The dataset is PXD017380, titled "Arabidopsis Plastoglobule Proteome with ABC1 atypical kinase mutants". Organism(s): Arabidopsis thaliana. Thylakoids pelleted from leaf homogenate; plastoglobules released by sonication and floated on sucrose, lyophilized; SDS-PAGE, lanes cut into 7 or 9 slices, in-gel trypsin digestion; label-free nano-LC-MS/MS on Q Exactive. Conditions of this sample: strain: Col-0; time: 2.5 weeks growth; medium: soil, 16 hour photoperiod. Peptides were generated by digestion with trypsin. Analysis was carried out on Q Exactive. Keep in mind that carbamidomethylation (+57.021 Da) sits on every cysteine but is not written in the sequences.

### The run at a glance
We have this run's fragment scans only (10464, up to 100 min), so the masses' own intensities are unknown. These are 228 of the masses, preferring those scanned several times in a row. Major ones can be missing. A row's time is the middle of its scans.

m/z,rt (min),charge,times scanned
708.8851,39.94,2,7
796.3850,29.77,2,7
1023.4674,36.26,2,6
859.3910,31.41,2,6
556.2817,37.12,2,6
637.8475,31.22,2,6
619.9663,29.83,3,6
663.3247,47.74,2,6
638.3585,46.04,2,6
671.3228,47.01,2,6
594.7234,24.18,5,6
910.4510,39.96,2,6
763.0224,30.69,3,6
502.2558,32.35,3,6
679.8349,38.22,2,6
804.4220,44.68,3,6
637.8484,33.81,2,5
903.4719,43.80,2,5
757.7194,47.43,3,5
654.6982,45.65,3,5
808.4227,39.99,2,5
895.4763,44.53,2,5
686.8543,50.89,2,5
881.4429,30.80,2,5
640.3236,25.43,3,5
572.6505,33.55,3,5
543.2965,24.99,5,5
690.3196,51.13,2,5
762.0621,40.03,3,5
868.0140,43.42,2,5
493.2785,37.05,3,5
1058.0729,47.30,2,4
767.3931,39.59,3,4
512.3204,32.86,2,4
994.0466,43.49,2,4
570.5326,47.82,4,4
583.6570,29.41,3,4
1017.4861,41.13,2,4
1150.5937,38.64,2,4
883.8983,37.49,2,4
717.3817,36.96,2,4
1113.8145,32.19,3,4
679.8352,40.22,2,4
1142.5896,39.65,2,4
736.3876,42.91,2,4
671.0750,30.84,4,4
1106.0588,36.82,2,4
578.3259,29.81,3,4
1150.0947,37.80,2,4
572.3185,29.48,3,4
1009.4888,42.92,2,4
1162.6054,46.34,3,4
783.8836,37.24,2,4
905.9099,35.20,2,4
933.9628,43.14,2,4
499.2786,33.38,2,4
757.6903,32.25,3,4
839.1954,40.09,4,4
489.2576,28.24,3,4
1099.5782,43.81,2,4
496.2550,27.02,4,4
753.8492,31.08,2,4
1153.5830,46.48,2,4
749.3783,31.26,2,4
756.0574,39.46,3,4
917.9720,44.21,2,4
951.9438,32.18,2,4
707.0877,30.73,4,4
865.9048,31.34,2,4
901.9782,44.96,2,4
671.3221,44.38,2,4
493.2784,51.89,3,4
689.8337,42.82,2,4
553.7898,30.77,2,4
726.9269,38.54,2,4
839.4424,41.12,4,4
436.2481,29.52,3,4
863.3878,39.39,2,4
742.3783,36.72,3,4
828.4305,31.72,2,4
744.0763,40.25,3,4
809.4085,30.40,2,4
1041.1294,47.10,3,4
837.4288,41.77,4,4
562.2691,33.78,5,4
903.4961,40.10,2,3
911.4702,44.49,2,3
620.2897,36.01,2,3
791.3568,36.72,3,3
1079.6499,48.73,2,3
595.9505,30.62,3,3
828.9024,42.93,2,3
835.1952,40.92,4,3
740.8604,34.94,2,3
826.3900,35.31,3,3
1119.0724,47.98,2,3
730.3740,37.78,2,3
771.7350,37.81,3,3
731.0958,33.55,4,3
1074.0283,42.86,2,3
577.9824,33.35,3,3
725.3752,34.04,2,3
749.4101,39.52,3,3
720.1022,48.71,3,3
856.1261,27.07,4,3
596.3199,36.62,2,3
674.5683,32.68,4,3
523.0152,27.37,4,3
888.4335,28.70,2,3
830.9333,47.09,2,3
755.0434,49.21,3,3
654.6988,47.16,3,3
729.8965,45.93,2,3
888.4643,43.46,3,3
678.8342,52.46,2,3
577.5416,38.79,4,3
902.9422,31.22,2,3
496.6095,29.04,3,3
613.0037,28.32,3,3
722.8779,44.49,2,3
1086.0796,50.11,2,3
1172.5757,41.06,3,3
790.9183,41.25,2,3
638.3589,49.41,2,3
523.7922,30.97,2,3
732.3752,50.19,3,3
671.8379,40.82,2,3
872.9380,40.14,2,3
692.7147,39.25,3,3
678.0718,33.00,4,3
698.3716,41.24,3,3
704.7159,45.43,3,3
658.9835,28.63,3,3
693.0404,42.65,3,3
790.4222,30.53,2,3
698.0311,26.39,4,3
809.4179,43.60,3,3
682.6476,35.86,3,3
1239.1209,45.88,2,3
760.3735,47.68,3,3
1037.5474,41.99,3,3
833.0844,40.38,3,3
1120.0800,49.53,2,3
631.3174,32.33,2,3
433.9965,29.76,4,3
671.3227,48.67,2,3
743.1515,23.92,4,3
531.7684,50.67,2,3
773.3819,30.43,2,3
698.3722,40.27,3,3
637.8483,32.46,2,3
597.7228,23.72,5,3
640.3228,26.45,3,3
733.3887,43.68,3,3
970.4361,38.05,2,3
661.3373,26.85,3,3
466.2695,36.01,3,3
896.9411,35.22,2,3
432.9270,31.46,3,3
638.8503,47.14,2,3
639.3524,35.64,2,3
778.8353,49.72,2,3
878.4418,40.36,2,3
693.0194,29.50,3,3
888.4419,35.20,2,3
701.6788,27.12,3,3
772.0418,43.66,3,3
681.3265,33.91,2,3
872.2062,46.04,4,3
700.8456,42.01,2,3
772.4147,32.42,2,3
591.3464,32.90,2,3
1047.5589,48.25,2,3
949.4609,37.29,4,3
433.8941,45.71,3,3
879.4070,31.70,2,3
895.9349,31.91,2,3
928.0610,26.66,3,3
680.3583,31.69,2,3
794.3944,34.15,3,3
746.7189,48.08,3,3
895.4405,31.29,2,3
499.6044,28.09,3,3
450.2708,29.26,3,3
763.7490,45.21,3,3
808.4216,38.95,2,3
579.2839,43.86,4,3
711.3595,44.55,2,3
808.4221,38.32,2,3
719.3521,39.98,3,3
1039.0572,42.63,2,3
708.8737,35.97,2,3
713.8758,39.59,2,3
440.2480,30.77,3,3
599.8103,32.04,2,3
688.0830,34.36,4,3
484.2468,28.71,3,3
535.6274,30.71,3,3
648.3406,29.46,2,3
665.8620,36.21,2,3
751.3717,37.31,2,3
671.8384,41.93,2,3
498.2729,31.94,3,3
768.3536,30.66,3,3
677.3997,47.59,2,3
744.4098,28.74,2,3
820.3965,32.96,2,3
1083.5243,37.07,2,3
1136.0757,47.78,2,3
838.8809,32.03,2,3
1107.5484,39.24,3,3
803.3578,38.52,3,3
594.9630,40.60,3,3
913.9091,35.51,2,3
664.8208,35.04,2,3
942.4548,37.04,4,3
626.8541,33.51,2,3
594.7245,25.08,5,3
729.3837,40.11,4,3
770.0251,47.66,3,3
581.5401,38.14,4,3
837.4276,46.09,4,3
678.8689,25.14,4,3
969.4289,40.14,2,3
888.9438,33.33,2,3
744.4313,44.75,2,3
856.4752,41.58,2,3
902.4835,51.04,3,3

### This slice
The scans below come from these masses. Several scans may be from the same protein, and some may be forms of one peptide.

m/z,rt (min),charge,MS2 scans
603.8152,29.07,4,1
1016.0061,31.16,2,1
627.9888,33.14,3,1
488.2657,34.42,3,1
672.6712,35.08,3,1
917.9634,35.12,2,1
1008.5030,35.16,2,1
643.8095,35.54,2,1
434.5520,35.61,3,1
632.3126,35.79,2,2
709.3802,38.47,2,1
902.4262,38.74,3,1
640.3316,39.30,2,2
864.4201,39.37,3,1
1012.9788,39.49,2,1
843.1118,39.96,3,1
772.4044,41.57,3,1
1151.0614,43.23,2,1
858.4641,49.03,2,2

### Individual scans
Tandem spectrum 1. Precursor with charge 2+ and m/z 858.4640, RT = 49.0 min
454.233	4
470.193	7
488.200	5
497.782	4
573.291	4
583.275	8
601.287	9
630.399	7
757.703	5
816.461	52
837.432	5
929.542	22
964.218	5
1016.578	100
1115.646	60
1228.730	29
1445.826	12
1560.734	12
Ranked matches:
1. DGVSELVSIGEAVTALR (very likely)
Annotated peaks: {"b5-H2O": 470.193, "b5": 488.200, "a6": 573.291, "b6-H2O": 583.275, "b6": 601.287, "y6": 630.399, "y8": 816.461, "y9": 929.542, "y10": 1016.578, "y11": 1115.646, "y12": 1228.730}

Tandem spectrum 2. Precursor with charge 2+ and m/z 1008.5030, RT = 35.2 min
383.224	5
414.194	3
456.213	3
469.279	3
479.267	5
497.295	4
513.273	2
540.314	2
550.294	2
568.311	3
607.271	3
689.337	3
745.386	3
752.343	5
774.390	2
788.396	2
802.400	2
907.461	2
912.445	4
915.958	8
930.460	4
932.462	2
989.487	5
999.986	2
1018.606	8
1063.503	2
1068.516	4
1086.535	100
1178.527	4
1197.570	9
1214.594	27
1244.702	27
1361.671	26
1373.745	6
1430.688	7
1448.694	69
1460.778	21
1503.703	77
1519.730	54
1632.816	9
Ranked matches:
1. GGAPTLASFQPGGSVTFEHR (near certain)
Annotated peaks: {"b6-H2O": 479.267, "a7": 540.314, "b7-H2O": 550.294, "b7": 568.311, "y5": 689.337, "y6": 788.396, "b9": 802.400, "y17-NH3++": 907.461, "y17++": 915.958, "b10": 930.460, "y8": 932.462, "y9": 989.487, "p-NH3++": 999.986, "y10-H2O": 1068.516, "y10": 1086.535, "y11-NH3": 1197.570, "y11": 1214.594, "y12": 1361.671, "y13-H2O": 1430.688, "y13": 1448.694, "y14": 1519.730, "y15": 1632.816}

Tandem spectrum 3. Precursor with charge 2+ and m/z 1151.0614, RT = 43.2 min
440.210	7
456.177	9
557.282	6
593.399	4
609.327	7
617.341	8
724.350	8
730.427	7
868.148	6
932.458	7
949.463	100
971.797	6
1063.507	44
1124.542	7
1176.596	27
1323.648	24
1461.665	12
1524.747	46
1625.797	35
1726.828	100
Ranked matches:
1. SLMGSVTTSNFLNPQDDLSFK (very likely)
Annotated peaks: {"b6-H2O": 557.282, "y5": 609.327, "y6": 724.350, "y8": 949.463, "y9": 1063.507, "y10": 1176.596, "y11": 1323.648, "y13": 1524.747, "y14": 1625.797, "y15": 1726.828}

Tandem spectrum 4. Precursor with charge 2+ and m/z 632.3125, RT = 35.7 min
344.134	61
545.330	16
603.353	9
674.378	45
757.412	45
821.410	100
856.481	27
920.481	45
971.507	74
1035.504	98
Ranked matches:
1. DLDVM(ox)EELGVK (near certain)
Annotated peaks: {"y5": 545.330, "y6": 674.378, "y7-CH4SO": 757.412, "y7": 821.410, "y8-CH4SO": 856.481, "y8": 920.481, "y9-CH4SO": 971.507, "y9": 1035.504}

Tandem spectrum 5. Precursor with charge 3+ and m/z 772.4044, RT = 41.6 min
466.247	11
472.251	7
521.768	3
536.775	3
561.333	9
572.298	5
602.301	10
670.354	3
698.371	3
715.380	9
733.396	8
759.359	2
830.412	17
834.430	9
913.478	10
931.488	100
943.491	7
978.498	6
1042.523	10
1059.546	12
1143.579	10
Ranked matches:
1. VM(ox)QNLIDLEALQPTGDLSSVR (near certain)
Annotated peaks: {"y9++": 466.247, "y10-NH3++": 521.768, "y5": 561.333, "b5": 602.301, "b6": 715.380, "y7": 733.396, "b7": 830.412, "y8": 834.430, "y9-H2O": 913.478, "y9": 931.488, "b8": 943.491, "y10-NH3": 1042.523, "y10": 1059.546, "b10": 1143.579}

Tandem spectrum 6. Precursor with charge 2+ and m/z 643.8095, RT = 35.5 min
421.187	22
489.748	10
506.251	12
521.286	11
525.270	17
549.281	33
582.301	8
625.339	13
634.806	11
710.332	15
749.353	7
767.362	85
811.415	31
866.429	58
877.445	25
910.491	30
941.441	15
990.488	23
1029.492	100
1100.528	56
Ranked matches:
1. WAYVGGFTEEK (near certain)
Annotated peaks: {"b3": 421.187, "y4": 506.251, "p-H2O++": 634.806, "y6": 710.332, "y7-H2O": 749.353, "y7": 767.362, "y8": 866.429, "y9": 1029.492, "y10": 1100.528}

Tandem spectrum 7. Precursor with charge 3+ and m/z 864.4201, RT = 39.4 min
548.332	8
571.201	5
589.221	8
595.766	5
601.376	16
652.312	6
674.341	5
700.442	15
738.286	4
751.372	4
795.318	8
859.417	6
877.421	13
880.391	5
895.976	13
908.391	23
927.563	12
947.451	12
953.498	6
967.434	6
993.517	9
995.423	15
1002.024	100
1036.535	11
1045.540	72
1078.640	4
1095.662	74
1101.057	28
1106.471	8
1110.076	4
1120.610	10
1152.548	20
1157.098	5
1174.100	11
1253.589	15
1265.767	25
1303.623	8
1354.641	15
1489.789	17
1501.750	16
Ranked matches:
1. DEEQSPDWDSHGLPANIVVQLNK (very likely)
Annotated peaks: {"y10++": 548.332, "b5-H2O": 571.201, "b5": 589.221, "y5": 601.376, "y6": 700.442, "int. PDWDSH": 738.286, "y16++": 895.976, "y8": 927.563, "y17++": 953.498, "y18-NH3++": 993.517, "y18++": 1002.024, "y19-H2O++": 1036.535, "y19++": 1045.540, "y10-NH3": 1078.640, "y10": 1095.662, "y20-NH3++": 1101.057, "y21++": 1174.100, "y12": 1265.767}

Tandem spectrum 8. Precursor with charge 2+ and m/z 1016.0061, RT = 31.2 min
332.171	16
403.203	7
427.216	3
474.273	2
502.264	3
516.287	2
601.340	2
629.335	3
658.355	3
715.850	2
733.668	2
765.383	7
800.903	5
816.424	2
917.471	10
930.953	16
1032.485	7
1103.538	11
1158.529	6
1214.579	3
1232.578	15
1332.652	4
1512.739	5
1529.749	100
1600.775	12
Ranked matches:
1. AVPYAPTVEADTGTGTQPAGK (near certain)
Annotated peaks: {"a5": 474.273, "b5": 502.264, "y6": 601.340, "int. PYAPTV": 629.335, "y7": 658.355, "y16++": 765.383, "y17++": 800.903, "y9": 816.424, "y10": 917.471, "y19++": 930.953, "y11": 1032.485, "y12": 1103.538, "y13-H2O": 1214.579, "y13": 1232.578, "y16-NH3": 1512.739, "y16": 1529.749, "y17": 1600.775}

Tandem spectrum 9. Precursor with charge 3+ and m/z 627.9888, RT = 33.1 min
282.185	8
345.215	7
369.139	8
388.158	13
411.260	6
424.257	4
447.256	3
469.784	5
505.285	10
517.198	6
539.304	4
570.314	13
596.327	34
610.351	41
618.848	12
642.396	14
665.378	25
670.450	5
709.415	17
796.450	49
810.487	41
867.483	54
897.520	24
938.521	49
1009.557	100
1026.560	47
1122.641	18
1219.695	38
Ranked matches:
1. EFEEQPIAAASLGQVHR (near certain)
Annotated peaks: {"int. PIAAA": 424.257, "y10++": 505.285, "b4-H2O": 517.198, "y4": 539.304, "y5": 596.327, "y12++": 610.351, "y13-H2O++": 665.378, "y6": 709.415, "y7": 796.450, "y8": 867.483, "y9": 938.521, "y10": 1009.557, "y11": 1122.641, "y12": 1219.695}

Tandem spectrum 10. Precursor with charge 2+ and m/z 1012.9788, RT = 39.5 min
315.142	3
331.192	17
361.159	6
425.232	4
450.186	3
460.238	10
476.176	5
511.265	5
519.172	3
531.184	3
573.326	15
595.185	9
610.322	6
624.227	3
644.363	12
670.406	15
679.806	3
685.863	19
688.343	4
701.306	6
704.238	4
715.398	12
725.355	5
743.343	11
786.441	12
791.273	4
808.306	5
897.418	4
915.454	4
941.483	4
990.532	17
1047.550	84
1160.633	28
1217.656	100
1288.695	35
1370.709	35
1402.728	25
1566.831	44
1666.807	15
Ranked matches:
1. NVM(ox)DM(ox)NAGLGGFAAALESPK (near certain)
Annotated peaks: {"y3": 331.192, "b3": 361.159, "y4": 460.238, "b4": 476.176, "y5": 573.326, "y6": 644.363, "y7": 715.398, "y8": 786.441, "b7-NH3": 791.273, "b7": 808.306, "y18-H2O++": 897.418, "y10": 990.532, "y11": 1047.550, "y12": 1160.633, "y13": 1217.656, "y14": 1288.695, "y15": 1402.728}

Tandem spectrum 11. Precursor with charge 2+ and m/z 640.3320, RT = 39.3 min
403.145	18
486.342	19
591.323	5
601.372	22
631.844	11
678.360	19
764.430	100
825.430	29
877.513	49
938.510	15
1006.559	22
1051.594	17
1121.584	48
Ranked matches:
1. SADEIYDLVVR (near certain)
Annotated peaks: {"b4": 403.145, "y4": 486.342, "y5": 601.372, "y6": 764.430, "y7": 877.513, "y8": 1006.559, "y9": 1121.584}

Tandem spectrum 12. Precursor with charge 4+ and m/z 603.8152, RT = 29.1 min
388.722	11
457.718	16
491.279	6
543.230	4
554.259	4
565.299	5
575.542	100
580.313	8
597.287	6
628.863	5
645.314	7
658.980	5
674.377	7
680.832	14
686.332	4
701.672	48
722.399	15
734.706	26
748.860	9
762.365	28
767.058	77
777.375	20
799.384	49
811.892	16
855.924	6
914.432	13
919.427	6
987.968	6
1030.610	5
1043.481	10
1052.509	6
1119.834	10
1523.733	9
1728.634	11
Ranked matches:
1. IPVKNTHVYAFVEHGNDLGSSK (near certain)
Annotated peaks: {"y9++": 457.718, "y5": 491.279, "y21++++": 575.542, "y12++": 645.314, "y18+++": 658.980, "y13++": 680.832, "y19+++": 701.672, "y20+++": 734.706, "y14++": 762.365, "y21+++": 767.058, "y8": 777.375, "y15++": 811.892, "y9": 914.432, "y18++": 987.968, "y10": 1043.481, "y14": 1523.733}

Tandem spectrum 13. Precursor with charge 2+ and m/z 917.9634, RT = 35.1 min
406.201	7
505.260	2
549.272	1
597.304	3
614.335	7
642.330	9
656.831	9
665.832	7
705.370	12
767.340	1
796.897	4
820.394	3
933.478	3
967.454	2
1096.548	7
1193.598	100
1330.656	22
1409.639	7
Ranked matches:
1. LEYVHPYLDGVYNPR (near certain)
Annotated peaks: {"b3": 406.201, "b4": 505.260, "y4": 549.272, "y10++": 597.304, "a5": 614.335, "b5": 642.330, "y11-H2O++": 656.831, "y11++": 665.832, "y6": 705.370, "y13++": 796.897, "y7": 820.394, "y8": 933.478, "y9": 1096.548, "y10": 1193.598, "y11": 1330.656}

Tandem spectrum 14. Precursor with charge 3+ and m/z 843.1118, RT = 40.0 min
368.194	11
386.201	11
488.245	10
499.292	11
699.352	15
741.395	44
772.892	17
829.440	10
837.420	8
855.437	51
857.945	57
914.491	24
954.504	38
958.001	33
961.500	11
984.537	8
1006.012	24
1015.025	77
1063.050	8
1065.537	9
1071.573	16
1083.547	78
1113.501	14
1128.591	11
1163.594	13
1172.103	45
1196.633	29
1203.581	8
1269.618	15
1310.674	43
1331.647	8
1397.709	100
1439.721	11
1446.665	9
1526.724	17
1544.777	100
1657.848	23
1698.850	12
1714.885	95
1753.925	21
Ranked matches:
1. ALSNINSLGLFSNIEVNPRPDEK (near certain)
Annotated peaks: {"b4-H2O": 368.194, "b4": 386.201, "b5": 499.292, "y12++": 699.352, "y6": 741.395, "y13++": 772.892, "y14++": 829.440, "y7": 855.437, "y15++": 857.945, "y16++": 914.491, "y8": 954.504, "y17++": 958.001, "y18-H2O++": 1006.012, "y18++": 1015.025, "y19-NH3++": 1063.050, "y9-H2O": 1065.537, "y19++": 1071.573, "y9": 1083.547, "y20++": 1128.591, "y21-NH3++": 1163.594, "y21++": 1172.103, "y10": 1196.633, "y11": 1310.674, "y12": 1397.709, "y13": 1544.777, "y14": 1657.848, "y15": 1714.885}

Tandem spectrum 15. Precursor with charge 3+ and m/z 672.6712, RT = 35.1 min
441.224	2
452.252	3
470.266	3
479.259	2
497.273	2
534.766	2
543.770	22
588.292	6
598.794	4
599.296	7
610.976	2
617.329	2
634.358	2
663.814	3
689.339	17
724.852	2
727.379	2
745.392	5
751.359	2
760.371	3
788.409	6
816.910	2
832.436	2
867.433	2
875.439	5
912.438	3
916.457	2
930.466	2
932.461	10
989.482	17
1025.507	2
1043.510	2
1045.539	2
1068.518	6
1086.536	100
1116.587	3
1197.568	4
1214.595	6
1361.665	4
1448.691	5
The same neutral mass as scan 2, at another charge and at about the same time. The peaks in common include scan 2's y5, y6, y8, y9, y10, y11, y12 and y13.
Ranked matches:
1. GGAPTLASFQPGGSVTFEHR (near certain)
Annotated peaks: {"y3": 441.224, "int. PTLAS": 470.266, "b6-H2O": 479.259, "b6": 497.273, "y10-H2O++": 534.766, "y10++": 543.770, "y4": 588.292, "y11-H2O++": 598.794, "y17+++": 610.976, "int. PTLASF": 617.329, "y5": 689.339, "y13++": 724.852, "y14-H2O++": 751.359, "y14++": 760.371, "y6": 788.409, "y15++": 816.910, "y16++": 867.433, "y7": 875.439, "b19-H2O++": 912.438, "b10": 930.466, "y8": 932.461, "y9": 989.482, "y10-H2O": 1068.518, "y10": 1086.536, "y11-NH3": 1197.568, "y11": 1214.595, "y12": 1361.665, "y13": 1448.691}

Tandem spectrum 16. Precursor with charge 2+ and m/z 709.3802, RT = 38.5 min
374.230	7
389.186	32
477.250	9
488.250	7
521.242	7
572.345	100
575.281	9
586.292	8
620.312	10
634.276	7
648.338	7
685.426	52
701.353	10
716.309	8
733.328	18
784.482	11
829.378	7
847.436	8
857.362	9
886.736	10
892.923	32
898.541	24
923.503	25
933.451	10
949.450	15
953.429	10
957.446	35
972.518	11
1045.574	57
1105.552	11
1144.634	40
Ranked matches:
1. SWVM(ox)NVIPTINK (near certain)
Annotated peaks: {"y5": 572.345, "b5": 634.276, "y6": 685.426, "b6-NH3": 716.309, "b6": 733.328, "y7": 784.482, "b7-NH3": 829.378, "y8": 898.541, "y9": 1045.574, "y10": 1144.634}

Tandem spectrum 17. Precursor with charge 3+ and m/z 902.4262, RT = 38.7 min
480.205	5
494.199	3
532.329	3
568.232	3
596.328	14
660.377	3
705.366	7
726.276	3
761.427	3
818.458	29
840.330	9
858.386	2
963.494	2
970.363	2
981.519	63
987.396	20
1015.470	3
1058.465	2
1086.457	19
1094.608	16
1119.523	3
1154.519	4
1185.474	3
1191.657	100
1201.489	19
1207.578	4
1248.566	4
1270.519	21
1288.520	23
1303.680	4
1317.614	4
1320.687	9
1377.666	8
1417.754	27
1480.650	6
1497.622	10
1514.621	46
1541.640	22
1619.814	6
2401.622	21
Ranked matches:
1. NDNSHGTNFVDSPEPIYGTQFLPR (near certain)
Annotated peaks: {"b9++": 494.199, "y4": 532.329, "y10++": 596.328, "y5": 660.377, "b7": 726.276, "y6": 761.427, "y7": 818.458, "b8": 840.330, "y8-H2O": 963.494, "b9-NH3": 970.363, "y8": 981.519, "b9": 987.396, "a10": 1058.465, "b10": 1086.457, "y9": 1094.608, "y10": 1191.657, "b11": 1201.489, "b12-H2O": 1270.519, "b12": 1288.520, "y11-NH3": 1303.680, "y11": 1320.687, "y12": 1417.754, "b14": 1514.621, "y14": 1619.814}

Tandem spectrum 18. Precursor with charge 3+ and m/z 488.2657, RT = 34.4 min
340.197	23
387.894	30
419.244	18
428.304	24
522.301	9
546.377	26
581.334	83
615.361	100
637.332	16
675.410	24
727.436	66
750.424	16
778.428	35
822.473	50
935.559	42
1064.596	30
Ranked matches:
1. ETAPEIFESAIKK (very likely)
Annotated peaks: {"y10++": 581.334, "y6": 675.410, "y7": 822.473, "y8": 935.559, "y9": 1064.596}

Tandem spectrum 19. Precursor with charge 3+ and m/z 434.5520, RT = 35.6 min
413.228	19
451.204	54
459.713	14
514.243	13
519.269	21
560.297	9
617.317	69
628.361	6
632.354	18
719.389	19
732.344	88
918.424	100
Ranked matches:
1. GLNVWDGFTHR (near certain)
Annotated peaks: {"y3": 413.228, "y7-NH3++": 451.204, "y7++": 459.713, "y4": 560.297, "y5": 617.317, "y6": 732.344, "y7": 918.424}

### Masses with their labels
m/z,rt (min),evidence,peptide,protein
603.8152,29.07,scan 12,IPVKNTHVYAFVEHGNDLGSSK,TOC75-3
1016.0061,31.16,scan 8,AVPYAPTVEADTGTGTQPAGK,NUP98A
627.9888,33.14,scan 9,EFEEQPIAAASLGQVHR,ABC1K7
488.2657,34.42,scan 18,ETAPEIFESAIKK,PDIL1-4
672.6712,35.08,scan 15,GGAPTLASFQPGGSVTFEHR,TOC75-3
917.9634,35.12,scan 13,LEYVHPYLDGVYNPR,TOC75-3
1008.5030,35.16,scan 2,GGAPTLASFQPGGSVTFEHR,TOC75-3
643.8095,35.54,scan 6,WAYVGGFTEEK,ABC1K7
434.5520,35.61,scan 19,GLNVWDGFTHR,TGG2 (or a close relative)
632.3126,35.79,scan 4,DLDVM(ox)EELGVK,TGG2
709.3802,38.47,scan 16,SWVM(ox)NVIPTINK,At4g18030
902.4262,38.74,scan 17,NDNSHGTNFVDSPEPIYGTQFLPR,SIR
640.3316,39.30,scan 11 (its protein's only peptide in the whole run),SADEIYDLVVR,KOC1 (rests on one peptide)
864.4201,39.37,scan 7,DEEQSPDWDSHGLPANIVVQLNK,TOC75-3
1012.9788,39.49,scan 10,NVM(ox)DM(ox)NAGLGGFAAALESPK,At4g18030
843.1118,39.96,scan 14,ALSNINSLGLFSNIEVNPRPDEK,TOC75-3
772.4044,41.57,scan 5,VM(ox)QNLIDLEALQPTGDLSSVR,ABC1K7
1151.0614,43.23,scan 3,SLMGSVTTSNFLNPQDDLSFK,TOC75-3
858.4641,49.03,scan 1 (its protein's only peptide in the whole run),DGVSELVSIGEAVTALR,HOS1 (rests on one peptide)

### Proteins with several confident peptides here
- Scans 2, 3, 7, 12, 13, 14 and 15: 6 peptides of Protein TOC75-3, chloroplastic (TOC75-3, Q9STE8). These scans cover residues 141-163, 412-434, 466-485, 493-528 and 746-767 of its 818 residues.
- Scans 4 and 19: 2 peptides of Myrosinase 2 (TGG2, Q9C5C2). These scans cover residues 77-87 and 112-122 of its 547 residues. 1 of the peptides could also come from a close relative.
- Scans 5, 6 and 9: 3 peptides of Protein ACTIVITY OF BC1 COMPLEX KINASE 7, chloroplastic (ABC1K7, B9DGY1). These scans cover residues 171-181, 259-275 and 469-489 of its 695 residues.
- Scans 10 and 16: 2 peptides of Probable methyltransferase PMT14 (At4g18030, Q94EJ6). These scans cover residues 462-493 of its 621 residues.